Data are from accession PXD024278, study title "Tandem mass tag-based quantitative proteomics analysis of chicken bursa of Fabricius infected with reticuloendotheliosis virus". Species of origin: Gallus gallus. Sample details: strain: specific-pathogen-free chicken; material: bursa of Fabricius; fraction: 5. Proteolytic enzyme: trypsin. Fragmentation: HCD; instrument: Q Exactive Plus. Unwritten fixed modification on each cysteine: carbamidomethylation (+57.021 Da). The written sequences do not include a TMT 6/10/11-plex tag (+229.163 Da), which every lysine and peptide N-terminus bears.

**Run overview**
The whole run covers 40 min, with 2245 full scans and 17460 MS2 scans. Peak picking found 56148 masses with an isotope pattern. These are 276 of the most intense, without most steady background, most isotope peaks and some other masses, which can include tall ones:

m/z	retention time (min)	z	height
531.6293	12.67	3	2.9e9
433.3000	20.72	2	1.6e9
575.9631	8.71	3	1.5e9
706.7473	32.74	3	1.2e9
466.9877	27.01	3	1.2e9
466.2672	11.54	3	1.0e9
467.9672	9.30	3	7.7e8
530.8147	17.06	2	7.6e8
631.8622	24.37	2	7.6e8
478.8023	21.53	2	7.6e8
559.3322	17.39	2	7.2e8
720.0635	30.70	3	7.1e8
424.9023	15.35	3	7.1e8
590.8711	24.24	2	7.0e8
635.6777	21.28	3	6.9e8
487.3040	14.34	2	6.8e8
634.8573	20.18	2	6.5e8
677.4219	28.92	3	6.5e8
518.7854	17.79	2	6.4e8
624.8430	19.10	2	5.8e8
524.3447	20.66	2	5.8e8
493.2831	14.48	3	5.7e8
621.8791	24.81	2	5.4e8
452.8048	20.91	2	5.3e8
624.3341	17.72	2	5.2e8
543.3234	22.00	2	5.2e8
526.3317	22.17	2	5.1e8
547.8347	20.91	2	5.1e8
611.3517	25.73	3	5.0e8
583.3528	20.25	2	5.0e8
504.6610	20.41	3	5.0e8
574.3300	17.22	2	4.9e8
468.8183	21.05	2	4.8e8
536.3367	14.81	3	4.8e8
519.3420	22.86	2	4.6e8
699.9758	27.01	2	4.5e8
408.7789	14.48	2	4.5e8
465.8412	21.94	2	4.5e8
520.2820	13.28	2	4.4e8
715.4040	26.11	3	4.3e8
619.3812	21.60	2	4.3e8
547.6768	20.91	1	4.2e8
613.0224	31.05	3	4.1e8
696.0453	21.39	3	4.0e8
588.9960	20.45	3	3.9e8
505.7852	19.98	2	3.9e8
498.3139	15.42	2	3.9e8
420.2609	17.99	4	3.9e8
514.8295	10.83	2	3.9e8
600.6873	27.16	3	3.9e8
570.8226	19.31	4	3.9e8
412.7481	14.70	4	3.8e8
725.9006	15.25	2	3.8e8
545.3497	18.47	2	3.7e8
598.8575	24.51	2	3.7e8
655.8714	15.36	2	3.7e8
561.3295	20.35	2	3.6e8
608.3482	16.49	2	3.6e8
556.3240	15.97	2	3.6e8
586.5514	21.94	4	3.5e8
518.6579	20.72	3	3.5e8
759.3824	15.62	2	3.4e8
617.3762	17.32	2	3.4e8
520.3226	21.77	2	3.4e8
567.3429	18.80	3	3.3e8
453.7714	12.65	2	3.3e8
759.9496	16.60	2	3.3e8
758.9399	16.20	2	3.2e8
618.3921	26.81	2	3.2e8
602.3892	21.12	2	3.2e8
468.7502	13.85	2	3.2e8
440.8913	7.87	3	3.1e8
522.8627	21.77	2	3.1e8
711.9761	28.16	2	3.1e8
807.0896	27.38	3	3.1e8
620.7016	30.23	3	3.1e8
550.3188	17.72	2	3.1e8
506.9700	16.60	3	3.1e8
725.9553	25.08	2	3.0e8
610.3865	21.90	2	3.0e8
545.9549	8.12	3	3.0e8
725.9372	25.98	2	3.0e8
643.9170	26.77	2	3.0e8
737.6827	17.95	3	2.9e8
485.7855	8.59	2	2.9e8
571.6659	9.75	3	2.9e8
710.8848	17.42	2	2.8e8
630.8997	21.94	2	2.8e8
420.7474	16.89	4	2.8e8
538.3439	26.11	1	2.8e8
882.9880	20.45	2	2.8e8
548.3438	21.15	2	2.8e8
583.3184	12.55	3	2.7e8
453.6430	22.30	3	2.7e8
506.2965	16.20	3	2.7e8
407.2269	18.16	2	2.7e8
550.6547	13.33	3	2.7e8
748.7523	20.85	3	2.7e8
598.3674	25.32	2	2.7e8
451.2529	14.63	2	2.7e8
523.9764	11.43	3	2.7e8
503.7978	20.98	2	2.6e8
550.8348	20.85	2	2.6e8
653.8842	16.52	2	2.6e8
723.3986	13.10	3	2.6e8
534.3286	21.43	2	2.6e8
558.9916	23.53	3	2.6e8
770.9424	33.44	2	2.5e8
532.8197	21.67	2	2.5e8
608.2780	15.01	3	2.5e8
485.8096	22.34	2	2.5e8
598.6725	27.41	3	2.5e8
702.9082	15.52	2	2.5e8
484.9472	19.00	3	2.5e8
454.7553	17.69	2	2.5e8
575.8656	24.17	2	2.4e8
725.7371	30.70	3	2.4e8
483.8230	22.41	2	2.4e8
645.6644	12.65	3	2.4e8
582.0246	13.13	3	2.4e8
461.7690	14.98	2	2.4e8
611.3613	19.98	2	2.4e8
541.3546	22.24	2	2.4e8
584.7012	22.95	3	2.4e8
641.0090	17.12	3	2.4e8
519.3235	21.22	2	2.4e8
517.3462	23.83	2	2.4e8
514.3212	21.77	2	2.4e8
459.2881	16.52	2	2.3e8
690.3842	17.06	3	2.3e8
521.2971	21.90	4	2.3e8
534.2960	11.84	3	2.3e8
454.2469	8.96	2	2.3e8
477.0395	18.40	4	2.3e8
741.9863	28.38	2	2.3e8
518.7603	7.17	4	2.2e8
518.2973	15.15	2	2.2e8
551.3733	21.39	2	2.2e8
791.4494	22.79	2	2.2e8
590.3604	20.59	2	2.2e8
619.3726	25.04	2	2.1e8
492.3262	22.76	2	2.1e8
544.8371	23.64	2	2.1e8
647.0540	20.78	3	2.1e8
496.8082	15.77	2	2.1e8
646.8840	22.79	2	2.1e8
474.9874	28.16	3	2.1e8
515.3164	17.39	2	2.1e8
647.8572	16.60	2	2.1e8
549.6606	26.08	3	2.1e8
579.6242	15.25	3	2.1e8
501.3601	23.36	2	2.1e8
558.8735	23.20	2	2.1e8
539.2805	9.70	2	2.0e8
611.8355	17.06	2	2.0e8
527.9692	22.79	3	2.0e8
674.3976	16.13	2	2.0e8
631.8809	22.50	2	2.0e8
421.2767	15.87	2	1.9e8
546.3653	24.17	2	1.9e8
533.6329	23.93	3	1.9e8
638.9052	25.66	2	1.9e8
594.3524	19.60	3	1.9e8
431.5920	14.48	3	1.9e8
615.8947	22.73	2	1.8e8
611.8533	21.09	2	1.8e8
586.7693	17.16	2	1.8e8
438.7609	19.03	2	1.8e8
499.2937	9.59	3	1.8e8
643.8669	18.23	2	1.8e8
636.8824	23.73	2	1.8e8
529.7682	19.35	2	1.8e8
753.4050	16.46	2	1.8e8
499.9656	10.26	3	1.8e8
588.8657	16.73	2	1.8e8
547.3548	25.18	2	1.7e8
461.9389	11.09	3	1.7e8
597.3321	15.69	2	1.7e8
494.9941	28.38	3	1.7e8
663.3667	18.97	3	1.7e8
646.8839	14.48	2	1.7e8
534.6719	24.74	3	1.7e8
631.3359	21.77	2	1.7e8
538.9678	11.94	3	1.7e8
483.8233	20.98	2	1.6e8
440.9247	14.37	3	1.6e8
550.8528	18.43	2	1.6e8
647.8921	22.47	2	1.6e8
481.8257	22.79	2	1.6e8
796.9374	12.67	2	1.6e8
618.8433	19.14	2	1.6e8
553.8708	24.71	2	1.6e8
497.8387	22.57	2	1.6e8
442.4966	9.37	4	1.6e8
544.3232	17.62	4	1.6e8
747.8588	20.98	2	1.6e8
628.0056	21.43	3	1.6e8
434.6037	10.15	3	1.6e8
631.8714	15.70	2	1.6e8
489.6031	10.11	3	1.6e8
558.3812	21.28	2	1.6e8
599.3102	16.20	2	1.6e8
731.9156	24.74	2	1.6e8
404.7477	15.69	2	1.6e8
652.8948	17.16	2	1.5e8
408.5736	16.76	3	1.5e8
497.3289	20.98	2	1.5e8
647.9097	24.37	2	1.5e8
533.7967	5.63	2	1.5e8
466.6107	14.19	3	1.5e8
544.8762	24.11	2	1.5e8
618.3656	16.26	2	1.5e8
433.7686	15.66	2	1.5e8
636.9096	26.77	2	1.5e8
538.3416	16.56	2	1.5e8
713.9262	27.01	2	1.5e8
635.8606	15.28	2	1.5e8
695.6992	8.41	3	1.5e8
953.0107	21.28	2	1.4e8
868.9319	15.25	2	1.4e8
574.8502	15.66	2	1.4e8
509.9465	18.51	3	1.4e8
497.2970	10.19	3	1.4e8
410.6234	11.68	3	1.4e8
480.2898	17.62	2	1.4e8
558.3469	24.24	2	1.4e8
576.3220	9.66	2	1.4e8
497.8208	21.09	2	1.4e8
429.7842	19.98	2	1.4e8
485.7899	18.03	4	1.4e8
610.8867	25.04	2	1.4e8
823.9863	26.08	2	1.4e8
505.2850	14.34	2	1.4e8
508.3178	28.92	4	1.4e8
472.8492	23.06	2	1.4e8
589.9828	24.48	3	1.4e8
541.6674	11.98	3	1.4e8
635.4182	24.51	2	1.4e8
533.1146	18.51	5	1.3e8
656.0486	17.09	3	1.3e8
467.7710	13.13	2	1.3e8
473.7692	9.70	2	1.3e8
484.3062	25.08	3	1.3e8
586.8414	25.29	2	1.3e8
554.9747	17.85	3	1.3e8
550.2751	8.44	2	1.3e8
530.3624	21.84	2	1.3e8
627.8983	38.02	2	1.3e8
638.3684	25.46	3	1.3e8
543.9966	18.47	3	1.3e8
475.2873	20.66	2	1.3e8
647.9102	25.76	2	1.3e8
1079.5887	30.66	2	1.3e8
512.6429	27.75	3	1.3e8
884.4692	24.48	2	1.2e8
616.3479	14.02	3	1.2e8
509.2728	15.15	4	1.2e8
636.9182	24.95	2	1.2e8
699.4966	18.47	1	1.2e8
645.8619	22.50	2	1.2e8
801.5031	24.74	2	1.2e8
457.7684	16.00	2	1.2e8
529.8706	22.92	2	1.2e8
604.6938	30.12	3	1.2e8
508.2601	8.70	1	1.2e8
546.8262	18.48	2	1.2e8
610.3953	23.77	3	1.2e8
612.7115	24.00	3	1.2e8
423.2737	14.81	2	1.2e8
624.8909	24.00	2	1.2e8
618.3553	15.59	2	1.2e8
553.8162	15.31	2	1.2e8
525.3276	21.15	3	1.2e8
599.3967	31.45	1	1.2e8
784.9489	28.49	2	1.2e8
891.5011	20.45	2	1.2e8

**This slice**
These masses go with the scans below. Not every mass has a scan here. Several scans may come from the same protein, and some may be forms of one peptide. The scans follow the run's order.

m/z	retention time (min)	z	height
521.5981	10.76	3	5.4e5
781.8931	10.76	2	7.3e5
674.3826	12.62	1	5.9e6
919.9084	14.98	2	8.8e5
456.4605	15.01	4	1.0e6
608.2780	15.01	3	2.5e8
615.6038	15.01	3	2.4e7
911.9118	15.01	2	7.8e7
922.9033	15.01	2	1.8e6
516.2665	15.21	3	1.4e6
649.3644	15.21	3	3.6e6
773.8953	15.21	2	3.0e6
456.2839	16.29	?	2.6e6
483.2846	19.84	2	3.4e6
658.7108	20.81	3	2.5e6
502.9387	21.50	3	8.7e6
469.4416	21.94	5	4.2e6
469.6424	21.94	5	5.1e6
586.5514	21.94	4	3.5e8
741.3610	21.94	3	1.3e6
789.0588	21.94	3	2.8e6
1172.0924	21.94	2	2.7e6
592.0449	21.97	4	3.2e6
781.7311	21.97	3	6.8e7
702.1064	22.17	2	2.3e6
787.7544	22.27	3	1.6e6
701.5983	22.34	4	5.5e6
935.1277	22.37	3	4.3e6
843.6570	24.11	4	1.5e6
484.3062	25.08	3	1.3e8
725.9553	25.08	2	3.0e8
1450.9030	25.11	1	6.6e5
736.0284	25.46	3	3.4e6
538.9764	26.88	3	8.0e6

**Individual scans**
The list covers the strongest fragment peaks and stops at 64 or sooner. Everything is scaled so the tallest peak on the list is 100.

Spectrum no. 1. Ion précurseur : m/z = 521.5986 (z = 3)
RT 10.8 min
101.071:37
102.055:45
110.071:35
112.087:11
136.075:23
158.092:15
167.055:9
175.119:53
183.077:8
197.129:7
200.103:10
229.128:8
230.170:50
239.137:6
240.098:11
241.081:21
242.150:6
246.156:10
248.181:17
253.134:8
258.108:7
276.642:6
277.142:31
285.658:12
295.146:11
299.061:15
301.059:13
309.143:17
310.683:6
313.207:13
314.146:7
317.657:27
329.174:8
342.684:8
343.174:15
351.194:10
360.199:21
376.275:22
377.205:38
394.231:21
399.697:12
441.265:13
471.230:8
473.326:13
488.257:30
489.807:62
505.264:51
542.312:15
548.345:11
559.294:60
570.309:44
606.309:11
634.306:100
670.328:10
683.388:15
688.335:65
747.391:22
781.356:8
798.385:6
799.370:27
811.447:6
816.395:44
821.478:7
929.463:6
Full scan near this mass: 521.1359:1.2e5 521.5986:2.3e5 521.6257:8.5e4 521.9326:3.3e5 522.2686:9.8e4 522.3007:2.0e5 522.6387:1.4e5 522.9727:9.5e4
Suggested sequence: M[Oxidation]QELQEAQNAR
Confidence: near certain
Other candidates: none found
Source protein: Tight junction protein 2 (TJP2, A0A8V0YY64)
Peak identities: immonium Q = 101.071, immonium E = 102.055, immonium R-NH3 = 112.087, y1-NH3 = 158.092, y1 = 175.119, int. AQ = 200.103, y2-NH3 = 229.128, cleaved tag = 230.170, int. QE-H2O = 240.098, int. LQ = 242.150, y2 = 246.156, int. QE = 258.108, int. AQN = 314.146, y3-NH3 = 343.174, y3 = 360.199, b1 = 377.205, y7-H2O++ = 399.697, b2-CH4SO = 441.265, y4-NH3 = 471.230, y4 = 488.257, b2 = 505.264, y5 = 559.294, b3-CH4SO = 570.309, a3 = 606.309, b3 = 634.306, y6-H2O = 670.328, b4-CH4SO = 683.388, y6 = 688.335, b4 = 747.391, y7-H2O = 798.385, y7-NH3 = 799.370, b5-CH4SO = 811.447, y7 = 816.395

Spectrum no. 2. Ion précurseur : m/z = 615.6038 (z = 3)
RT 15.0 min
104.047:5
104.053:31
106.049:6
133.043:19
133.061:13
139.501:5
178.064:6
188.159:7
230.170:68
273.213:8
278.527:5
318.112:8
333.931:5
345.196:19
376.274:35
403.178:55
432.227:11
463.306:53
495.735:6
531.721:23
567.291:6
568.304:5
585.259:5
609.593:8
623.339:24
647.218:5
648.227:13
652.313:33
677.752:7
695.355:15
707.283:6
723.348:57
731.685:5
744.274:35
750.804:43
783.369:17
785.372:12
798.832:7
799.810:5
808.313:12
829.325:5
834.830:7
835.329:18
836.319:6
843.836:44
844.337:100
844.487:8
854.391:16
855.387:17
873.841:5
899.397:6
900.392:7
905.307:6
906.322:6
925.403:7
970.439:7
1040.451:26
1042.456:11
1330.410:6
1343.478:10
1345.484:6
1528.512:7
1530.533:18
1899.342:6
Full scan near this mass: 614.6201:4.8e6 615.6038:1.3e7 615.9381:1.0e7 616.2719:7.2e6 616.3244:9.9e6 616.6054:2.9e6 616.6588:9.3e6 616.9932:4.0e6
Suggested sequence: DSYGAMADCCSK plus a sodium ion in place of a proton (+21.982 Da), site not determined
Confidence: very likely
Other candidates: none found
Source protein: Albumin (ALB, P19121)
Peak identities: immonium M = 104.053, immonium C(cam) = 133.043, cleaved tag = 230.170, b1 = 345.196, y1 = 376.274, b2 = 432.227, y2 = 463.306, a3 = 567.291, precursor-H2O+++ = 609.593, y3 = 623.339, b4 = 652.313, a5 = 695.355, y10++ = 707.283, b5 = 723.348, y11++ = 750.804, y4 = 783.369, b6 = 854.391, b6 M+1 = 855.387

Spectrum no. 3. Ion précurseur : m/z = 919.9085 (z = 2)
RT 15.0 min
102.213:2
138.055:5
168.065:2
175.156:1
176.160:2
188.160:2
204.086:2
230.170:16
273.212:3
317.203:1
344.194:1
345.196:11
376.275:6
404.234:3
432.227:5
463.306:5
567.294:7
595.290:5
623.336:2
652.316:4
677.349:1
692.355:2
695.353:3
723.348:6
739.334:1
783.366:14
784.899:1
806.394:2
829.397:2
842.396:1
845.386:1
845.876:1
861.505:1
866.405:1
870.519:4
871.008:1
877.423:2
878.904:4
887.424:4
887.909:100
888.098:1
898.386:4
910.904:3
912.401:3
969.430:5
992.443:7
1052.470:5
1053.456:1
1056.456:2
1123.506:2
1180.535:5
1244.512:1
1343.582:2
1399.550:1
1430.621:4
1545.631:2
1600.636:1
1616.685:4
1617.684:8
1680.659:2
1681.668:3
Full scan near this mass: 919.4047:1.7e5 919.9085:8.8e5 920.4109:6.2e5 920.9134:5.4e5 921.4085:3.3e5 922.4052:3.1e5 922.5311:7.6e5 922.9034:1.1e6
Relative to scan 2, this peptide measures about 5.99 Da lighter. The peaks in common include that scan's b1, b2, b4, b5, y1, y2, y3 and y4.
Suggested sequence: DSYGAM[Oxidation]ADCCSK
Confidence: near certain
Other candidates: none found
Source protein: Albumin (ALB, P19121)
Peak identities: cleaved tag = 230.170, a1 = 317.203, b1 = 345.196, y1 = 376.275, a2 = 404.234, b2 = 432.227, y2 = 463.306, a3 = 567.294, b3 = 595.290, y3 = 623.336, b4 = 652.316, a5 = 695.353, b5 = 723.348, y4 = 783.366, b7-CH4SO = 877.423, precursor-CH4SO++ = 887.909, y5 = 898.386, precursor-H2O++ = 910.904, y6 = 969.430, b8-CH4SO = 992.443, y7-CH4SO = 1052.470, b8 = 1056.456, y8-CH4SO = 1123.506, y9 = 1244.512, y10-CH4SO = 1343.582, b11-CH4SO = 1399.550, y11-CH4SO = 1430.621

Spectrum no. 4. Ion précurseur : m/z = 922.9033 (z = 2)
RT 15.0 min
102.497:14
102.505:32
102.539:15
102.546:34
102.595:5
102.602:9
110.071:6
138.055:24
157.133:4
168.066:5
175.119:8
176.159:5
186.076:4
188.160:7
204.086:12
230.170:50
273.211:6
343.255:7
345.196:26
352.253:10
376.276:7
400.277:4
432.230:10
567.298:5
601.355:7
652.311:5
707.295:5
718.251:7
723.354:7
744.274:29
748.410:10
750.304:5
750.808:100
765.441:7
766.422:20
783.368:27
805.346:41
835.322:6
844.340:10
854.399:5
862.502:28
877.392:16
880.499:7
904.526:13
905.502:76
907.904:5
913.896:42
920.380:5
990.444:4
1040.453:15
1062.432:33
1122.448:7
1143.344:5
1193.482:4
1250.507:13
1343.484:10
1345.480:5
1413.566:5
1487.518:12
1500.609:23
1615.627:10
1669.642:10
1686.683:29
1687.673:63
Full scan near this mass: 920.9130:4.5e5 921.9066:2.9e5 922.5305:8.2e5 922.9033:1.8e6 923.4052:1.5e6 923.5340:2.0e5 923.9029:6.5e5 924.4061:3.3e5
Same neutral mass as scan 2, at another charge and at about the same time. Shared peaks include that scan's b2, b4, b5, b6, y1, y4, y10++ and y11++.
Suggested sequence: DSYGAMADCCSK with a sodium ion in place of a proton (+21.982 Da) (unlocalised)
Confidence: very likely
Other candidates: none found
Source protein: Albumin (ALB, P19121)
Peak identities: cleaved tag = 230.170, b1 = 345.196, y1 = 376.276, b2 = 432.230, a3 = 567.298, b4 = 652.311, y10++ = 707.295, b5 = 723.354, y11++ = 750.808, y4 = 783.368, b6 = 854.399, precursor-H2O++ = 913.896, y5 = 920.380, b8 = 1062.432, y7 = 1122.448, y8 = 1193.482, y9 = 1250.507, y10 = 1413.566, y11 = 1500.609

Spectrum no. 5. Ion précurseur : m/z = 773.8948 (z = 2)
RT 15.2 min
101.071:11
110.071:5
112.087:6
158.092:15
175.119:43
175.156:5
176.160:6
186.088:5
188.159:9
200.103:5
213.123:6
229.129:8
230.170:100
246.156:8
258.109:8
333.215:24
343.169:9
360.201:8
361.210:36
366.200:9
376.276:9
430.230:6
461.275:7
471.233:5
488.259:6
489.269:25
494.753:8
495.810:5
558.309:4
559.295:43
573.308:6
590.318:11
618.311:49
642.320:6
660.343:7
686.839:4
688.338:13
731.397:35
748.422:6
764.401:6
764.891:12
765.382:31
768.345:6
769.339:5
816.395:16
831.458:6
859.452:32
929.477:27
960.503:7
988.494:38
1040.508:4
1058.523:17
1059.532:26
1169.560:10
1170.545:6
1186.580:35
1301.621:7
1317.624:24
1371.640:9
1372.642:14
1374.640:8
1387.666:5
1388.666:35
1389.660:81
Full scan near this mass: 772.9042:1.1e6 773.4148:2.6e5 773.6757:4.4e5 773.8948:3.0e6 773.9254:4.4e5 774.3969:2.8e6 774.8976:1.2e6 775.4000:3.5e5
Relative to scan 1, the neutral mass is about 16.00 Da lighter. The peaks in common include that scan's y1, y2, y3, y4, y5, y6 and y7. Shifted by that mass: that scan's b1 to 361.210, b2 to 489.269, b3 to 618.311, b4 to 731.397.
Suggested sequence: MQELQEAQNAR
Confidence: near certain
Other candidates: none found
Source protein: Tight junction protein 2 (TJP2, A0A8V0YY64)
Peak identities: immonium Q = 101.071, immonium R-NH3 = 112.087, y1-NH3 = 158.092, y1 = 175.119, int. NA = 186.088, int. AQ = 200.103, y2-NH3 = 229.129, cleaved tag = 230.170, y2 = 246.156, int. QE = 258.109, a1 = 333.215, y3-NH3 = 343.169, y3 = 360.201, b1 = 361.210, a2 = 461.275, y4-NH3 = 471.233, y4 = 488.259, b2 = 489.269, y5 = 559.295, a3 = 590.318, b3 = 618.311, y6 = 688.338, b4 = 731.397, precursor-H2O++ = 764.891, precursor-NH3++ = 765.382, y7 = 816.395, a5 = 831.458, b5 = 859.452, y8 = 929.477, a6 = 960.503, b6 = 988.494, y9-H2O = 1040.508, y9 = 1058.523, b7 = 1059.532, y10 = 1186.580, b9 = 1301.621

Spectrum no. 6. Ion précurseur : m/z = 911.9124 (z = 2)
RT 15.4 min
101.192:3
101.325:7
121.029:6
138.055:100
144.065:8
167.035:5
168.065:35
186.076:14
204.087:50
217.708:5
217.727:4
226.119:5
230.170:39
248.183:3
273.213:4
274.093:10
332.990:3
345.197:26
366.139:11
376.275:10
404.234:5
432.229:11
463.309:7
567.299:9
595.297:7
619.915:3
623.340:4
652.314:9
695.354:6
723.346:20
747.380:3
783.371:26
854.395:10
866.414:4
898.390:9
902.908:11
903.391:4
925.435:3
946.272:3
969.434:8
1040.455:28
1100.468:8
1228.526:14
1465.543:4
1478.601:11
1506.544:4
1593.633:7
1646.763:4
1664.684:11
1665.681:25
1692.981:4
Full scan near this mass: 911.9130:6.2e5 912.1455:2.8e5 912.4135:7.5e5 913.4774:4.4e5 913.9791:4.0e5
Against scan 3, the neutral mass is about 15.99 Da lighter. Recurring here: scan 3's b4, b5, y1, y2, y3, y4, y5 and y6. Shifted by that mass: that scan's b8 to 1040.455, y9 to 1228.526.
Suggested sequence: DSYGAMADCCSK
Confidence: near certain
Other candidates: none found
Source protein: Albumin (ALB, P19121)
Peak identities: cleaved tag = 230.170, b1 = 345.197, y1 = 376.275, a2 = 404.234, b2 = 432.229, y2 = 463.309, a3 = 567.299, b3 = 595.297, y3 = 623.340, b4 = 652.314, a5 = 695.354, b5 = 723.346, y4 = 783.371, b6 = 854.395, y5 = 898.390, precursor-H2O++ = 902.908, precursor-NH3++ = 903.391, b7 = 925.435, y6 = 969.434, b8 = 1040.455, y7 = 1100.468, y9 = 1228.526, y11 = 1478.601

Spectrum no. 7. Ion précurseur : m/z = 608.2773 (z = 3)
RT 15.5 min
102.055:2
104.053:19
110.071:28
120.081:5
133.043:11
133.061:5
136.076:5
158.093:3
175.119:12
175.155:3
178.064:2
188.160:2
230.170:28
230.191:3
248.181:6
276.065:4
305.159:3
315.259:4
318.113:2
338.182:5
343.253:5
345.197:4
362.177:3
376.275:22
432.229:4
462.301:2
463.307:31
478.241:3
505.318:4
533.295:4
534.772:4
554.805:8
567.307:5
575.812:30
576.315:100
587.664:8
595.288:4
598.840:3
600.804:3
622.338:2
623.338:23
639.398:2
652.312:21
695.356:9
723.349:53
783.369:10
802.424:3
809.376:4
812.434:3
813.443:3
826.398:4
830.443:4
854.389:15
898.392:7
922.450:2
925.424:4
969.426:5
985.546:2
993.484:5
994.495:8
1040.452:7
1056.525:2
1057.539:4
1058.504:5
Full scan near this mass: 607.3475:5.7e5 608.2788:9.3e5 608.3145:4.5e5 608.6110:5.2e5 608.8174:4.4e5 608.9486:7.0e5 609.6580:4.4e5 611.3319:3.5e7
The same neutral mass as scan 6, in a different charge state and at about the same time. Recurring here: scan 6's b7, b8, y1, y2, y3, y4, y5 and y6.
Suggested sequence: DSYGAMADCCSK
Confidence: near certain
Other candidates: none found
Source protein: Albumin (ALB, P19121)
Peak identities: immonium M = 104.053, immonium C(cam) = 133.043, immonium Y = 136.076, cleaved tag = 230.170, int. MAD = 318.113, b1 = 345.197, y1 = 376.275, b2 = 432.229, y2 = 463.307, b3 = 595.288, y3 = 623.338, b4 = 652.312, a5 = 695.356, b5 = 723.349, y4 = 783.369, a6 = 826.398, b6 = 854.389, y5 = 898.392, b7 = 925.424, y6 = 969.426, b8 = 1040.452

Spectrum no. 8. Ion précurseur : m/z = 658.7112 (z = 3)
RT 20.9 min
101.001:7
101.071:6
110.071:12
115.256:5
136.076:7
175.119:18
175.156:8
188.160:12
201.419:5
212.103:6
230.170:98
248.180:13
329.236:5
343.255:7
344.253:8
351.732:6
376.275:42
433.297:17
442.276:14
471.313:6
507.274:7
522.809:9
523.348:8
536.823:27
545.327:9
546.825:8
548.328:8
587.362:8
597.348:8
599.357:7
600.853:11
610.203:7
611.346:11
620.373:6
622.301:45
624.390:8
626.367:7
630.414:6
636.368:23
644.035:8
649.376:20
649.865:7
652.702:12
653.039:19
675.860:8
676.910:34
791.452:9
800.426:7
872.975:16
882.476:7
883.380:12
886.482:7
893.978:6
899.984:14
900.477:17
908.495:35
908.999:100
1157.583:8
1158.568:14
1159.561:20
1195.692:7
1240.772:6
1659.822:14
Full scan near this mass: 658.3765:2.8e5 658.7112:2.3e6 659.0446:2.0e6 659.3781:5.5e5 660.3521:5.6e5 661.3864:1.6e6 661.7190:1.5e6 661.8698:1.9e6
Suggested sequence: YNDLKEETFK
Confidence: near certain
Other candidates: none found
Source protein: Albumin (ALB, P19121)
Peak identities: immonium Y = 136.076, cleaved tag = 230.170, y1 = 376.275, b2 = 507.274, y2 = 523.348, b5++ = 546.825, b6++ = 611.346, y6++ = 620.373, b3 = 622.301, y3 = 624.390, precursor-H2O+++ = 652.702, precursor-NH3+++ = 653.039, b7++ = 675.860, y7++ = 676.910, y9++ = 791.452, y5 = 882.476

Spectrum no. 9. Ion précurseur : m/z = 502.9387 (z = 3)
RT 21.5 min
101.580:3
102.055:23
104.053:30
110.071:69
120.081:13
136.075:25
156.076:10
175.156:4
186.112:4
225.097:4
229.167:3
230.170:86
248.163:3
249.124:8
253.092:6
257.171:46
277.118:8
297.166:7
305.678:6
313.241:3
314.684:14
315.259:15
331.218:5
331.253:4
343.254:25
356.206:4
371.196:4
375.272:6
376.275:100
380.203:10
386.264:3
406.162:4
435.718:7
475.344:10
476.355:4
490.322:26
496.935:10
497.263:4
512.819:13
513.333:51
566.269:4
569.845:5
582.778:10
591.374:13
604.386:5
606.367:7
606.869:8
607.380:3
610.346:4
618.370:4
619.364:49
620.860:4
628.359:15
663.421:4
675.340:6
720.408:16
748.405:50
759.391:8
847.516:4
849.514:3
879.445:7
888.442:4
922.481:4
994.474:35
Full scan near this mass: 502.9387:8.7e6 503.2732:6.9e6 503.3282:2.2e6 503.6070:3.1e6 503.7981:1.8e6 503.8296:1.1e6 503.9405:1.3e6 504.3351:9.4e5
Suggested sequence: IFEEMDHK
Confidence: near certain
Other candidates: none found
Source protein: Tight junction protein 2 (TJP2, A0A8V0YY64)
Peak identities: immonium E = 102.055, immonium M = 104.053, immonium H = 110.071, immonium F = 120.081, int. DH-CO = 225.097, cleaved tag = 230.170, int. FE-CO = 249.124, int. DH = 253.092, y2++ = 257.171, int. FE = 277.118, y3-H2O++ = 305.678, y3++ = 314.684, a1 = 315.259, b1 = 343.254, y4-H2O++ = 371.196, y1 = 376.275, y4++ = 380.203, int. FEE = 406.162, y5-H2O++ = 435.718, b2 = 490.322, precursor-H2O+++ = 496.935, precursor-NH3+++ = 497.263, y2 = 513.333, b7++ = 566.269, y7++ = 582.778, a3 = 591.374, y3-H2O = 610.346, b3 = 619.364, y3 = 628.359, a4 = 720.408, b4 = 748.405, b5 = 879.445, y5 = 888.442, b6 = 994.474

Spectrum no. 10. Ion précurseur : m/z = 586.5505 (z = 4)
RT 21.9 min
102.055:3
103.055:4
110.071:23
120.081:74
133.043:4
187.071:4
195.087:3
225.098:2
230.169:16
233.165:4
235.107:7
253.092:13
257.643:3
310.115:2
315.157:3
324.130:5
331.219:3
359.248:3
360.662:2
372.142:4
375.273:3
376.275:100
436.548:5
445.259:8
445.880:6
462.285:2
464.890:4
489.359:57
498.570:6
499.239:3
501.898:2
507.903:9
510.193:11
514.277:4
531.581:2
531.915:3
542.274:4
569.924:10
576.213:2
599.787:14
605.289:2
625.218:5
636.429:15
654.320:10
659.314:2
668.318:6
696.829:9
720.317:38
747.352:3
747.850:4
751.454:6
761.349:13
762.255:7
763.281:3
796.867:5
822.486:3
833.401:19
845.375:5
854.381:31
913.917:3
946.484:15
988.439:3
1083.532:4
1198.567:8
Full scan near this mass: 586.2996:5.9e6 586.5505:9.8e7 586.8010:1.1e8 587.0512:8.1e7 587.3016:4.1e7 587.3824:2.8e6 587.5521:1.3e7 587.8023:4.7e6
Suggested sequence: TNCDLLHDHGEADFLK
Confidence: near certain
Other candidates: none found
Source protein: Albumin (ALB, P19121)
Peak identities: immonium E = 102.055, immonium H = 110.071, immonium F = 120.081, immonium C(cam) = 133.043, int. GE = 187.071, int. HG = 195.087, int. HD-CO = 225.098, cleaved tag = 230.169, int. HD = 253.092, int. DHG = 310.115, int. HGE = 324.130, b1 = 331.219, y1-NH3 = 359.248, y1 = 376.275, b2 = 445.259, b9+++ = 445.880, b10+++ = 464.890, y2 = 489.359, b11+++ = 507.903, b12+++ = 531.581, b12+++ M+1 = 531.915, b7++ = 542.274, b13+++ = 569.924, b8++ = 599.787, b3 = 605.289, y3 = 636.429, b9-H2O++ = 659.314, b9++ = 668.318, b10++ = 696.829, b4 = 720.317, y4 = 751.454, b11++ = 761.349, b12++ = 796.867, y5 = 822.486, b5 = 833.401, b13-H2O++ = 845.375, b13++ = 854.381, b6 = 946.484, b8 = 1198.567

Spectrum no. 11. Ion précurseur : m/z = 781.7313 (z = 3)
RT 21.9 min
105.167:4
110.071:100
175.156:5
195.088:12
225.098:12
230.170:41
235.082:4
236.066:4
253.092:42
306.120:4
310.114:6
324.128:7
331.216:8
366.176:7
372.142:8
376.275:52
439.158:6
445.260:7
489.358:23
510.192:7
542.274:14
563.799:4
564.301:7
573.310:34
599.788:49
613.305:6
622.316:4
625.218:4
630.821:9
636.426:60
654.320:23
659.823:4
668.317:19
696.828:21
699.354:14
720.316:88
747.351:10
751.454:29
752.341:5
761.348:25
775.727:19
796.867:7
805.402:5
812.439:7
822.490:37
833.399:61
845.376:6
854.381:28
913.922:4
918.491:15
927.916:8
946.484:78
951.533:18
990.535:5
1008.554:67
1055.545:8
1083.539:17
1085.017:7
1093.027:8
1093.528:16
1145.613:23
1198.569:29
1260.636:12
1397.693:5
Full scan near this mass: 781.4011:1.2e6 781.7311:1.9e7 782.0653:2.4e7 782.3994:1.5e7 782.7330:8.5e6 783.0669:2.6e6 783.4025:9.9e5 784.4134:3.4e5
The same neutral mass as scan 10, at another charge and at about the same time. The peaks in common include scan 10's b11++, b12++, b13++, y1, y2, y3, y4 and y5.
Suggested sequence: TNCDLLHDHGEADFLK
Confidence: near certain
Other candidates: none found
Source protein: Albumin (ALB, P19121)
Peak identities: immonium H = 110.071, int. HG = 195.088, int. HD-CO = 225.098, cleaved tag = 230.170, int. HD = 253.092, int. HGE-H2O = 306.120, int. DHG = 310.114, int. HGE = 324.128, b1 = 331.216, int. LHD = 366.176, y1 = 376.275, int. DHGE = 439.158, b2 = 445.260, y2 = 489.358, b7++ = 542.274, y8-H2O++ = 564.301, y8++ = 573.310, b8++ = 599.788, y9++ = 630.821, y3 = 636.426, b9++ = 668.317, b10++ = 696.828, y10++ = 699.354, b4 = 720.316, y4 = 751.454, b11-H2O++ = 752.341, b11++ = 761.348, precursor-H2O+++ = 775.727, b12++ = 796.867, a5 = 805.402, y12++ = 812.439, y5 = 822.490, b5 = 833.399, b13-H2O++ = 845.376, b13++ = 854.381, a6 = 918.491, b14++ = 927.916, b6 = 946.484, y6 = 951.533, y7-H2O = 990.535, y7 = 1008.554, a7 = 1055.545, b7 = 1083.539, y8 = 1145.613, b8 = 1198.569, y9 = 1260.636, y10 = 1397.693

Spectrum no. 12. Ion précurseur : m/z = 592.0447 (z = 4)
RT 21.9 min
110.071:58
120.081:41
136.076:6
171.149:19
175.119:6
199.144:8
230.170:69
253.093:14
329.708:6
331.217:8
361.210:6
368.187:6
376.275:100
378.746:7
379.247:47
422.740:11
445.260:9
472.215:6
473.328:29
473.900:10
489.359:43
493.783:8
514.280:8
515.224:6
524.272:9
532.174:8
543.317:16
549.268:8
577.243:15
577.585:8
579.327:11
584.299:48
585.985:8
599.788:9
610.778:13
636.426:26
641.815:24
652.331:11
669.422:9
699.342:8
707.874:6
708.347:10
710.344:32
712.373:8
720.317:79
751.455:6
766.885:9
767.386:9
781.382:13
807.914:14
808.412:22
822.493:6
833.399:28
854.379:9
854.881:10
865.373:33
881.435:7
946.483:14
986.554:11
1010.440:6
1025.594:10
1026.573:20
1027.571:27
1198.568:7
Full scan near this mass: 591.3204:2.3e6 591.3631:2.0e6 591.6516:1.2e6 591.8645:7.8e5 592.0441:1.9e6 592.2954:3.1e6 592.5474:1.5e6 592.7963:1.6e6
Relative to scan 10, the neutral mass is about 21.98 Da heavier. The peaks in common include scan 10's b6, b8, b8++, y1, y2, y3, y4 and y5. Shifted by that mass, divided by the ion's charge: that scan's b11+++ to 515.224, b13++ to 865.373.
Suggested sequence: TNCDLLHDHGEADFLK with a sodium ion in place of a proton (+21.982 Da) (unlocalised)
Confidence: very likely
Other candidates: none found
Source protein: Albumin (ALB, P19121)
Peak identities: immonium H = 110.071, immonium F = 120.081, cleaved tag = 230.170, int. HD = 253.093, b1 = 331.217, y1 = 376.275, b2 = 445.260, y10+++ = 473.900, y2 = 489.359, b11+++ = 515.224, y8++ = 584.299, b8++ = 599.788, y3 = 636.426, y9++ = 641.815, y10++ = 710.344, b4 = 720.317, y4 = 751.455, y11++ = 766.885, y11++ M+1 = 767.386, y5 = 822.493, b5 = 833.399, b13++ = 865.373, b6 = 946.483, b8 = 1198.568

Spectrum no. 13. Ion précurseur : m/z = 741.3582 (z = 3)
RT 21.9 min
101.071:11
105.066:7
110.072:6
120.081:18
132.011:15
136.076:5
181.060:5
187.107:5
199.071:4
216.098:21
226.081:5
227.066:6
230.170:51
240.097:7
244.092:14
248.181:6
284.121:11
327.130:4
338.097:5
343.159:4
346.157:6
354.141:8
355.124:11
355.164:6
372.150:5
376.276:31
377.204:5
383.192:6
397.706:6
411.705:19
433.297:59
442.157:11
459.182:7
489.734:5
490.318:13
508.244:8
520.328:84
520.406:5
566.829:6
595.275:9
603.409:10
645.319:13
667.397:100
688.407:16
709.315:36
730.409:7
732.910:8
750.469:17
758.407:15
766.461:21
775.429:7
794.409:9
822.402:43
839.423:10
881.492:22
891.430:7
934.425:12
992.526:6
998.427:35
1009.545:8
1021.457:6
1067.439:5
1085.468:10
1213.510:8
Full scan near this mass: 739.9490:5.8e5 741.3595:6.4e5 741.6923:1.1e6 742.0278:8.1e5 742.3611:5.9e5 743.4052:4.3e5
Suggested sequence: M[Oxidation]M[Oxidation]SNLCSQQDVFSGK
Confidence: near certain
Other candidates: none found
Source protein: Albumin (ALB, P19121)
Peak identities: immonium Q = 101.071, immonium F = 120.081, int. SQ = 216.098, cleaved tag = 230.170, int. QD = 244.092, int. QDV = 343.159, int. QQD = 372.150, y1 = 376.276, b1 = 377.204, y2 = 433.297, int. SQQD = 459.182, y3 = 520.328, y4 = 667.397, y5 = 766.461, y6 = 881.492, b6-CH4SO = 934.425, y7-NH3 = 992.526, b6 = 998.427, y7 = 1009.545, b7-CH4SO = 1021.457, b7-H2O = 1067.439, b7 = 1085.468, b8 = 1213.510

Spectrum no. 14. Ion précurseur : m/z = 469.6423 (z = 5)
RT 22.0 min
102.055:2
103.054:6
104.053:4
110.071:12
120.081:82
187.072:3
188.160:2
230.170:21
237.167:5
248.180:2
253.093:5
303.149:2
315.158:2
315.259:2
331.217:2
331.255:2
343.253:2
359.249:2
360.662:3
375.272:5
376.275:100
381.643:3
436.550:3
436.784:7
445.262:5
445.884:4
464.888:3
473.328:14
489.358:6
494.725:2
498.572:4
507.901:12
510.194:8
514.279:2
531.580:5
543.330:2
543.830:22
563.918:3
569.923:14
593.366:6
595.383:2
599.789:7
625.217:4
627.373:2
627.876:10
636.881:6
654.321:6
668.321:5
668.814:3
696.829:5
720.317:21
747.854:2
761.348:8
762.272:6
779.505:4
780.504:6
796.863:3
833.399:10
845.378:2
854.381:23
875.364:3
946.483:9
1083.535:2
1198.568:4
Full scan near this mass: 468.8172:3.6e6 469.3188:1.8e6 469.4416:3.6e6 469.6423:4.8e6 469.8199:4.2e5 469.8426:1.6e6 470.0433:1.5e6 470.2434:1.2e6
Suggested sequence: TNCDLLHDHGEADFLK picked at isotope +1
Confidence: near certain
Other candidates: none found
Source protein: Albumin (ALB, P19121)
Peak identities: immonium E = 102.055, immonium H = 110.071, immonium F = 120.081, int. GE = 187.072, cleaved tag = 230.170, int. HD = 253.093, b1 = 331.217, y1-NH3 = 359.249, y1 = 376.275, b2 = 445.262, b9+++ = 445.884, b10+++ = 464.888, y2 = 489.358, b11+++ = 507.901, b12+++ = 531.580, b13+++ = 569.923, b8++ = 599.789, b9++ = 668.321, b10++ = 696.829, b4 = 720.317, b11++ = 761.348, b12++ = 796.863, b5 = 833.399, b13-H2O++ = 845.378, b13++ = 854.381, b6 = 946.483, b7 = 1083.535, b8 = 1198.568

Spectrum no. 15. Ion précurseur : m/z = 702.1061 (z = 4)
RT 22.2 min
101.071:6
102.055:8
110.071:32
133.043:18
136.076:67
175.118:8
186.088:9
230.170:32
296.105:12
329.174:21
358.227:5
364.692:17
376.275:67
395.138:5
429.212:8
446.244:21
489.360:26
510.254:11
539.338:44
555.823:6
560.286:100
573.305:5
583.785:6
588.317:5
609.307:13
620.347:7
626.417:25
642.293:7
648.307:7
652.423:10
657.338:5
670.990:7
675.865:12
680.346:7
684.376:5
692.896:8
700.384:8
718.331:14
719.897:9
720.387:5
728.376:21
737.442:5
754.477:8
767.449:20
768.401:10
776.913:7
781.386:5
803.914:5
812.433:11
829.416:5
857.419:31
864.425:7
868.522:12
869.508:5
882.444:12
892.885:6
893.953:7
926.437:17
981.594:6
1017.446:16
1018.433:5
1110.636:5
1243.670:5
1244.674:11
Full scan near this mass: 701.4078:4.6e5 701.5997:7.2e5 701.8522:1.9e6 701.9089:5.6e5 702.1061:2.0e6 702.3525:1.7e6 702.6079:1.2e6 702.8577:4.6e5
Suggested sequence: TDNPAECYANAQEQ[Deamidated]LNQHIK picked at isotope +2
Confidence: likely
Other candidates: TDNPAECYANAQEQLN[Deamidated]QHIK picked at isotope +2 (long shot)
Source protein: Albumin (ALB, P19121)
Peak identities, assuming the first: immonium Q = 101.071, immonium E = 102.055, immonium H = 110.071, immonium C(cam) = 133.043, immonium Y = 136.076, int. AN = 186.088, cleaved tag = 230.170, y1 = 376.275, int. CYA = 395.138, b2 = 446.244, y2 = 489.360, y7++ = 555.823, b3 = 560.286, y8++ = 620.347, y3 = 626.417, b4 = 657.338, y9-NH3++ = 675.865, y9++ = 684.376, a5 = 700.384, y10++ = 719.897, b5 = 728.376, y4-NH3 = 737.442, y4 = 754.477, y11-NH3++ = 768.401, y11++ = 776.913, y12-NH3++ = 803.914, y12++ = 812.433, b6 = 857.419, y5 = 868.522, y6 = 981.594, b7 = 1017.446, y7 = 1110.636

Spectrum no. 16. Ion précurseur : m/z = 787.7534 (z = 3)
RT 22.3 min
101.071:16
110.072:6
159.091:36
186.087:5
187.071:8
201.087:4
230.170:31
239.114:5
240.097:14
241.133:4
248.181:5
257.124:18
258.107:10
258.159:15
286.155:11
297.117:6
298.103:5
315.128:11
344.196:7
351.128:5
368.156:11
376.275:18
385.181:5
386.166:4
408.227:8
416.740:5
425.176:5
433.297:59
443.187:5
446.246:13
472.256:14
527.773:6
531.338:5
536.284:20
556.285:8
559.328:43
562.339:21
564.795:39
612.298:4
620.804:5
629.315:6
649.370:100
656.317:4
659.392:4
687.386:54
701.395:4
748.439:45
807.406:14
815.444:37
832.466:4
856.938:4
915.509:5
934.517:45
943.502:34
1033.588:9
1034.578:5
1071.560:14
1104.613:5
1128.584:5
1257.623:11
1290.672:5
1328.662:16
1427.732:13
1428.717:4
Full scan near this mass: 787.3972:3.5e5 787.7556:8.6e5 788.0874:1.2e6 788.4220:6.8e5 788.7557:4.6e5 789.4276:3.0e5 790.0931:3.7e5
Suggested sequence: DTIQQQQGEAVWVSEGK
Confidence: near certain
Other candidates: none found
Source protein: Tight junction protein 2 (TJP2, A0A8V0YY64)
Peak identities: immonium Q = 101.071, immonium W = 159.091, int. QG = 186.087, int. GE = 187.071, int. EA = 201.087, cleaved tag = 230.170, int. GEA-H2O = 240.097, int. QQ = 257.124, int. GEA = 258.107, int. VW-CO = 258.159, int. VW = 286.155, int. QGE-H2O = 297.117, int. QGE = 315.128, y1 = 376.275, int. QQQ = 385.181, int. QGEA = 386.166, y2 = 433.297, int. QQGE = 443.187, b2 = 446.246, int. VWVS = 472.256, a3 = 531.338, b3 = 559.328, y3 = 562.339, y4 = 649.370, a4 = 659.392, b4 = 687.386, y5 = 748.439, b5 = 815.444, a6 = 915.509, y6 = 934.517, b6 = 943.502, y7 = 1033.588, b7 = 1071.560, y8 = 1104.613, b8 = 1128.584, b9 = 1257.623, b10 = 1328.662, b11 = 1427.732

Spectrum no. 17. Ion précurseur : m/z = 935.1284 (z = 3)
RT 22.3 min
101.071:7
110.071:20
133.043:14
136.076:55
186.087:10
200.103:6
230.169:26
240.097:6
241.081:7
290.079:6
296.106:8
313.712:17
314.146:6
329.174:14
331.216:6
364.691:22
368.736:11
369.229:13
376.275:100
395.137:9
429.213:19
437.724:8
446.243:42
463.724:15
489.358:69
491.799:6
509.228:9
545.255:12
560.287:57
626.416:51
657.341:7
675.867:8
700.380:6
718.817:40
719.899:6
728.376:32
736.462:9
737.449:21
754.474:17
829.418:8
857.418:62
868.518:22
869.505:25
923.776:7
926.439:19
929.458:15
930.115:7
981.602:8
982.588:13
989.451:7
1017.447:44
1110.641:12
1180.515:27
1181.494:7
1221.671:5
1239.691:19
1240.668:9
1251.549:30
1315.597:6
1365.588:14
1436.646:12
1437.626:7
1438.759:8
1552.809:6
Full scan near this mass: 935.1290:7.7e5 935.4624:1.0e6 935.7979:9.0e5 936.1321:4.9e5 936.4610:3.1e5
Suggested sequence: TDNPAECYANAQEQLN[Deamidated]QHIK
Confidence: very likely
Other candidates: TDNPAECYANAQEQ[Deamidated]LNQHIK (long shot)
Source protein: Albumin (ALB, P19121)
Peak identities, assuming the first: immonium Q = 101.071, immonium H = 110.071, immonium C(cam) = 133.043, immonium Y = 136.076, int. AN = 186.087, int. AQ = 200.103, cleaved tag = 230.169, int. EC = 290.079, y3++ = 313.712, int. NAQ = 314.146, b1 = 331.216, y4-NH3++ = 369.229, y1 = 376.275, int. CYA = 395.137, b2 = 446.243, y2 = 489.358, y6++ = 491.799, b3 = 560.287, y3 = 626.416, b4 = 657.341, y9-NH3++ = 675.867, a5 = 700.380, y10++ = 719.899, b5 = 728.376, y4-H2O = 736.462, y4-NH3 = 737.449, y4 = 754.474, a6 = 829.418, b6 = 857.418, y5 = 869.505, precursor-NH3+++ = 929.458, y6 = 982.588, a7 = 989.451, b7 = 1017.447, y7 = 1110.641, b8 = 1180.515, y8-H2O = 1221.671, y8 = 1239.691, b9 = 1251.549, b10 = 1365.588, b11 = 1436.646, y11 = 1552.809

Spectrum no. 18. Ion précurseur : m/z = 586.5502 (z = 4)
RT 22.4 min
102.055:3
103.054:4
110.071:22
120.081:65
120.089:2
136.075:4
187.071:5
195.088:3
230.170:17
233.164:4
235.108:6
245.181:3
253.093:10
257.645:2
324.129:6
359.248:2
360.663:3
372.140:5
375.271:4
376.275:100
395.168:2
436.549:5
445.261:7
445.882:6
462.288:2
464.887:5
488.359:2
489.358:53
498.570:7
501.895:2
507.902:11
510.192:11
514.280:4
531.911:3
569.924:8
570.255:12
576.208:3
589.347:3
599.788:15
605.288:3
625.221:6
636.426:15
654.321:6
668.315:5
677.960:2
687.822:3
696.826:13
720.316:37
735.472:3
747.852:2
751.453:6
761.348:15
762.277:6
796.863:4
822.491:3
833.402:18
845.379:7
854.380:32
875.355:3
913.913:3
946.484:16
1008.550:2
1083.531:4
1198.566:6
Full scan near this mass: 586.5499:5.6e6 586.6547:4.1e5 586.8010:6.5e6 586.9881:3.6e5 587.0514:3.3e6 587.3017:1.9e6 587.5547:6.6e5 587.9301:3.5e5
The same neutral mass as scan 11, in a different charge state. Shared peaks include scan 11's b12++, b13++, y1, y2, y3, y4, y5 and y7.
Suggested sequence: TNCDLLHDHGEADFLK
Confidence: near certain
Other candidates: none found
Source protein: Albumin (ALB, P19121)
Peak identities: immonium E = 102.055, immonium H = 110.071, immonium F = 120.081, int. GE = 187.071, int. HG = 195.088, cleaved tag = 230.170, y2++ = 245.181, int. HD = 253.093, int. HGE = 324.129, y1-NH3 = 359.248, y1 = 376.275, int. HGEA = 395.168, b2 = 445.261, b9+++ = 445.882, b10+++ = 464.887, y2 = 489.358, b11+++ = 507.902, b13+++ = 569.924, b13+++ M+1 = 570.255, b8++ = 599.788, b3 = 605.288, y3 = 636.426, b9++ = 668.315, b10-H2O++ = 687.822, b10++ = 696.826, b4 = 720.316, y4 = 751.453, b11++ = 761.348, b12++ = 796.863, y5 = 822.491, b5 = 833.402, b13-H2O++ = 845.379, b13++ = 854.380, b6 = 946.484, y7 = 1008.550, b7 = 1083.531, b8 = 1198.566

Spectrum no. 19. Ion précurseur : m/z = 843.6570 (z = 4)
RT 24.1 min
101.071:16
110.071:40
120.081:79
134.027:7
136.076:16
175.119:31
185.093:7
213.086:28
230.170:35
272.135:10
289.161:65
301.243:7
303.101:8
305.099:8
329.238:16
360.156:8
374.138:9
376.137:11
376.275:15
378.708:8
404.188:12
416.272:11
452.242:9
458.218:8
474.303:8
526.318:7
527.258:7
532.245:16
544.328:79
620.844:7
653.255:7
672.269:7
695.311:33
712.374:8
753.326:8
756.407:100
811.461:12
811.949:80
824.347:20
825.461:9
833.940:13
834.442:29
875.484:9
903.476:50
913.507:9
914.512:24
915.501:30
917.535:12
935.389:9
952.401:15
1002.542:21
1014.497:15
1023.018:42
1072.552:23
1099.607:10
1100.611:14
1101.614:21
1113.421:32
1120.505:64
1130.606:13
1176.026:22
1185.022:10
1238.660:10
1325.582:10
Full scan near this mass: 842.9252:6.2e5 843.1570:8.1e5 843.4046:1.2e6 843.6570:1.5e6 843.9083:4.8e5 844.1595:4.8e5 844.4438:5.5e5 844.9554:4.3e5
Suggested sequence: VSQPDFVQPYQRPASDVICQ[Deamidated]EYQDNR picked at isotope +2
Confidence: very likely
Other candidates: none found
Source protein: Albumin (ALB, P19121)
Peak identities: immonium Q = 101.071, immonium F = 120.081, immonium Y = 136.076, y1 = 175.119, int. PD-CO = 185.093, int. PD = 213.086, cleaved tag = 230.170, y2-NH3 = 272.135, y2 = 289.161, a1 = 301.243, b1 = 329.238, int. PDF = 360.156, y3 = 404.188, b2 = 416.272, b3-H2O = 526.318, y4 = 532.245, b3 = 544.328, y5 = 695.311, b5 = 756.407, y6 = 824.347, a6 = 875.484, b6 = 903.476, y7-H2O = 935.389, b7 = 1002.542, b16-NH3++ = 1014.497, b16++ = 1023.018, b17++ = 1072.552, y8 = 1113.421, y18++ = 1120.505, b8 = 1130.606, y19-NH3++ = 1176.026, y10 = 1325.582

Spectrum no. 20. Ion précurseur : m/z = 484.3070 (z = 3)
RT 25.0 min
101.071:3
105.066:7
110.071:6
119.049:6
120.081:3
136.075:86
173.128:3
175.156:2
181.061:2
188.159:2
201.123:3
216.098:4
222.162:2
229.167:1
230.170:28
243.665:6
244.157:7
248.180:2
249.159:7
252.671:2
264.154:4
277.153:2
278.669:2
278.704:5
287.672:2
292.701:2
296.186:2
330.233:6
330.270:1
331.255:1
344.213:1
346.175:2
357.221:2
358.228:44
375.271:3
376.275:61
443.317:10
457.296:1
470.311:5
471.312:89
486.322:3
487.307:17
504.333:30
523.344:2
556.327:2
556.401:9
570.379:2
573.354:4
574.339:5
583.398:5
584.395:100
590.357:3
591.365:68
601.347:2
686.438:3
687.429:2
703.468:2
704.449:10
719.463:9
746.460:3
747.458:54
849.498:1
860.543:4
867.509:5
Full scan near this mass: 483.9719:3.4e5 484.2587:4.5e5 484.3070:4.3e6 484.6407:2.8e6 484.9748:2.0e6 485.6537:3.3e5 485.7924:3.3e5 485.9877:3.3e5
Suggested sequence: QLIYLSQK
Confidence: near certain
Other candidates: none found
Source protein: Albumin (ALB, P19121)
Peak identities: immonium Q = 101.071, immonium Y = 136.075, int. LS-CO = 173.128, int. LS = 201.123, int. SQ = 216.098, cleaved tag = 230.170, y2-NH3++ = 244.157, int. IY-CO = 249.159, y2++ = 252.671, int. IY = 277.153, y3-NH3++ = 287.672, y3++ = 296.186, a1 = 330.233, y4-NH3++ = 344.213, b1 = 358.228, y1 = 376.275, a2 = 443.317, b2 = 471.312, y2-H2O = 486.322, y2-NH3 = 487.307, y2 = 504.333, a3 = 556.401, y3-H2O = 573.354, y3-NH3 = 574.339, b3 = 584.395, y3 = 591.365, y4-H2O = 686.438, y4-NH3 = 687.429, y4 = 704.449, a4 = 719.463, b4 = 747.458, y5-H2O = 849.498, b5 = 860.543, y5 = 867.509

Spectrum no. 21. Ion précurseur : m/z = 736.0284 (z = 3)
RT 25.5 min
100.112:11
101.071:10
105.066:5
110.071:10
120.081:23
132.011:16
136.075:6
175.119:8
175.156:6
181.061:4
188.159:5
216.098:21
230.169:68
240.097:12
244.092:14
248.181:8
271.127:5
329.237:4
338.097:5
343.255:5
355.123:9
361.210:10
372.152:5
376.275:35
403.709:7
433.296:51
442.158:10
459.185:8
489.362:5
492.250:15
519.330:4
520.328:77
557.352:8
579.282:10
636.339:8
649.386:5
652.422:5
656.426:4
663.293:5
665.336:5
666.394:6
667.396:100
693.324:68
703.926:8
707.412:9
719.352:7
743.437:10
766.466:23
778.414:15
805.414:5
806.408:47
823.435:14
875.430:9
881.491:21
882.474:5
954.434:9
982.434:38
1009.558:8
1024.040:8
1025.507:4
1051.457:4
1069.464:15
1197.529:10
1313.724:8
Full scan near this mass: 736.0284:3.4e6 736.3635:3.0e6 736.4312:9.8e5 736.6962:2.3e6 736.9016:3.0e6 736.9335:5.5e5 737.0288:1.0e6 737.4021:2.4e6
Against scan 13, the neutral mass is about 15.99 Da lighter. The peaks in common include scan 13's y1, y2, y3, y4, y5, y6 and y7. Moved by the same mass: that scan's b1 to 361.210, b6 to 982.434, b7 to 1069.464, b8 to 1197.529.
Suggested sequence: MM[Oxidation]SNLCSQQDVFSGK
Confidence: likely
Other candidates: M[Oxidation]MSNLCSQQDVFSGK (long shot)
Source protein: Albumin (ALB, P19121)
Peak identities, assuming the first: immonium Q = 101.071, immonium F = 120.081, int. SQ = 216.098, cleaved tag = 230.169, int. QD = 244.092, b1 = 361.210, int. QQD = 372.152, y1 = 376.275, y2 = 433.296, int. SQQD = 459.185, y3 = 520.328, y4-H2O = 649.386, y4 = 667.396, y5 = 766.466, y12++ = 806.408, y6 = 881.491, a6 = 954.434, b6 = 982.434, y7 = 1009.558, b7-H2O = 1051.457, b7 = 1069.464, b8 = 1197.529

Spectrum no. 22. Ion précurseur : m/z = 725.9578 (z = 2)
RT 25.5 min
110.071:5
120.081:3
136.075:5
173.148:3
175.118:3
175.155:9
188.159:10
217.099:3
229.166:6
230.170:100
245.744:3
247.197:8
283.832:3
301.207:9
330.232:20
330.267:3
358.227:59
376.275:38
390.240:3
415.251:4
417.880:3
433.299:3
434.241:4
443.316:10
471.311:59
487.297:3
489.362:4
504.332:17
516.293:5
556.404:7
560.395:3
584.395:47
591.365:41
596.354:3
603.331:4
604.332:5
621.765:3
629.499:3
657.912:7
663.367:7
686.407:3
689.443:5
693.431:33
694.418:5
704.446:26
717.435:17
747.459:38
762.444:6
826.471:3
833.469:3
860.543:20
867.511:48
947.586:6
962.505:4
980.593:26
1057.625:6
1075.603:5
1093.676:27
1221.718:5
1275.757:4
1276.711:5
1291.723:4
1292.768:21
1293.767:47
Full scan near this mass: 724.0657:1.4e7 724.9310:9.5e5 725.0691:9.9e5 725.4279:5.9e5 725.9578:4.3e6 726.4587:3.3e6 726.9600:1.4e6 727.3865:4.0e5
Same neutral mass as scan 20, at another charge. Recurring here: scan 20's b3, b4, b5, y1, y2, y3, y4 and y5.
Suggested sequence: QLIYLSQK
Confidence: near certain
Other candidates: none found
Source protein: Albumin (ALB, P19121)
Peak identities: immonium Y = 136.075, cleaved tag = 230.170, a1 = 330.232, b1 = 358.227, y1 = 376.275, int. LIY = 390.240, a2 = 443.316, b2 = 471.311, y2 = 504.332, a3 = 556.404, b3 = 584.395, y3 = 591.365, y4 = 704.446, precursor-NH3++ = 717.435, b4 = 747.459, b5 = 860.543, y5 = 867.511, y6 = 980.593, b7-H2O = 1057.625, y7 = 1093.676

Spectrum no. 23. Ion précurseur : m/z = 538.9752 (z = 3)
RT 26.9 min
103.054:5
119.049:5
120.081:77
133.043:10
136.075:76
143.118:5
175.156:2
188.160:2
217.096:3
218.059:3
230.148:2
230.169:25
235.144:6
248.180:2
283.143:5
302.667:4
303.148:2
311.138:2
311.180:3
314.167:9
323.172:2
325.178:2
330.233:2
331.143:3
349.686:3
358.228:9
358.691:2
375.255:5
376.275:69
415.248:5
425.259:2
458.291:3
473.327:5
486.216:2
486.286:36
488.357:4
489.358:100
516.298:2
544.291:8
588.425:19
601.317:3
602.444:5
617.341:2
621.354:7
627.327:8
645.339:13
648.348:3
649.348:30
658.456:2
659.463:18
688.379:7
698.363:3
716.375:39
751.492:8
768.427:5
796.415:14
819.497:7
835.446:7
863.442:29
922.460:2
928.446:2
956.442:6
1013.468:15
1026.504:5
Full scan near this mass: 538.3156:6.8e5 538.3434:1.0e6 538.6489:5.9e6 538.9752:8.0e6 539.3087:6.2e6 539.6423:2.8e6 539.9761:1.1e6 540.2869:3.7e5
Suggested sequence: QQYFCGILK
Confidence: near certain
Other candidates: none found
Source protein: Albumin (ALB, P19121)
Peak identities: immonium F = 120.081, immonium C(cam) = 133.043, immonium Y = 136.075, int. CG = 218.059, cleaved tag = 230.169, int. YF-CO = 283.143, int. YF = 311.138, y4++ = 330.233, int. CGI = 331.143, b1 = 358.228, y1 = 376.275, a2 = 458.291, b2 = 486.286, y2 = 489.358, y3 = 602.444, a3 = 621.354, b3 = 649.348, y4 = 659.463, a4 = 768.427, b4 = 796.415, y5 = 819.497, a5 = 928.446, b5 = 956.442, b6 = 1013.468

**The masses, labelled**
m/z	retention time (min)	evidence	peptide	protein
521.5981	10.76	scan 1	M[Oxidation]QELQEAQNAR	TJP2
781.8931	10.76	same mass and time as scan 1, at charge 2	M[Oxidation]QELQEAQNAR	TJP2
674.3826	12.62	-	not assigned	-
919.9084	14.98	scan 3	DSYGAM[Oxidation]ADCCSK	ALB
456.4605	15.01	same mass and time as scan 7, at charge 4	DSYGAMADCCSK	ALB
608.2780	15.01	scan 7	DSYGAMADCCSK	ALB
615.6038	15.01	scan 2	DSYGAMADCCSK and a sodium ion in place of a proton (+21.982 Da), position not fixed by the fragments	ALB
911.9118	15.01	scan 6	DSYGAMADCCSK	ALB
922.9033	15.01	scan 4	DSYGAMADCCSK plus a sodium ion in place of a proton (+21.982 Da), site not determined	ALB
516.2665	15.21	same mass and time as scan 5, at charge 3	MQELQEAQNAR	TJP2
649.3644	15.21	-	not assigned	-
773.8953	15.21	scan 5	MQELQEAQNAR	TJP2
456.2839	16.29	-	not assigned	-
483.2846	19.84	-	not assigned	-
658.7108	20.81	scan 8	YNDLKEETFK	ALB
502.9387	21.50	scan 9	IFEEMDHK	TJP2
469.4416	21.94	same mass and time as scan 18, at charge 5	TNCDLLHDHGEADFLK	ALB
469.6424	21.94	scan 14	TNCDLLHDHGEADFLK picked at isotope +1	ALB
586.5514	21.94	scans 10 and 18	TNCDLLHDHGEADFLK	ALB
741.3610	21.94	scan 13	M[Oxidation]M[Oxidation]SNLCSQQDVFSGK	ALB
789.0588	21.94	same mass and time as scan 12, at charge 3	TNCDLLHDHGEADFLK with a sodium ion in place of a proton (+21.982 Da) (unlocalised)	ALB
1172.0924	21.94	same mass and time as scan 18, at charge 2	TNCDLLHDHGEADFLK	ALB
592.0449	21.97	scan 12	TNCDLLHDHGEADFLK + a sodium ion in place of a proton (+21.982 Da) (site open)	ALB
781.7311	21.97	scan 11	TNCDLLHDHGEADFLK	ALB
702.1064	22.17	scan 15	TDNPAECYANAQEQ[Deamidated]LNQHIK picked at isotope +2 (uncertain)	ALB
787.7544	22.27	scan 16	DTIQQQQGEAVWVSEGK	TJP2
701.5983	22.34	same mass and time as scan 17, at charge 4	TDNPAECYANAQEQLN[Deamidated]QHIK (site uncertain)	ALB
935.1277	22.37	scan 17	TDNPAECYANAQEQLN[Deamidated]QHIK (site uncertain)	ALB
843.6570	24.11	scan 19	VSQPDFVQPYQRPASDVICQ[Deamidated]EYQDNR picked at isotope +2	ALB
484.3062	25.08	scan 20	QLIYLSQK	ALB
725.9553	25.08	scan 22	QLIYLSQK	ALB
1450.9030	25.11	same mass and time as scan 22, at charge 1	QLIYLSQK	ALB
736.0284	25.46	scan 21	MM[Oxidation]SNLCSQQDVFSGK (site uncertain)	ALB
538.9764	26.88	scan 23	QQYFCGILK	ALB

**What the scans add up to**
- Scans 1, 5, 9 and 16: 3 peptides of Tight junction protein 2 (TJP2, A0A8V0YY64). These scans cover residues 923-939, 1137-1144 and 1150-1160 of its 1244 residues.
- Scans 2, 3, 4, 6, 7, 8, 10, 11, 12, 13, 14, 15, 17, 18, 19, 20, 21, 22 and 23: 8 peptides of Albumin (ALB, P19121). These scans cover residues 38-47, 109-120, 134-159, 224-232, 243-250, 288-302, 391-410 and 418-433 of its 615 residues.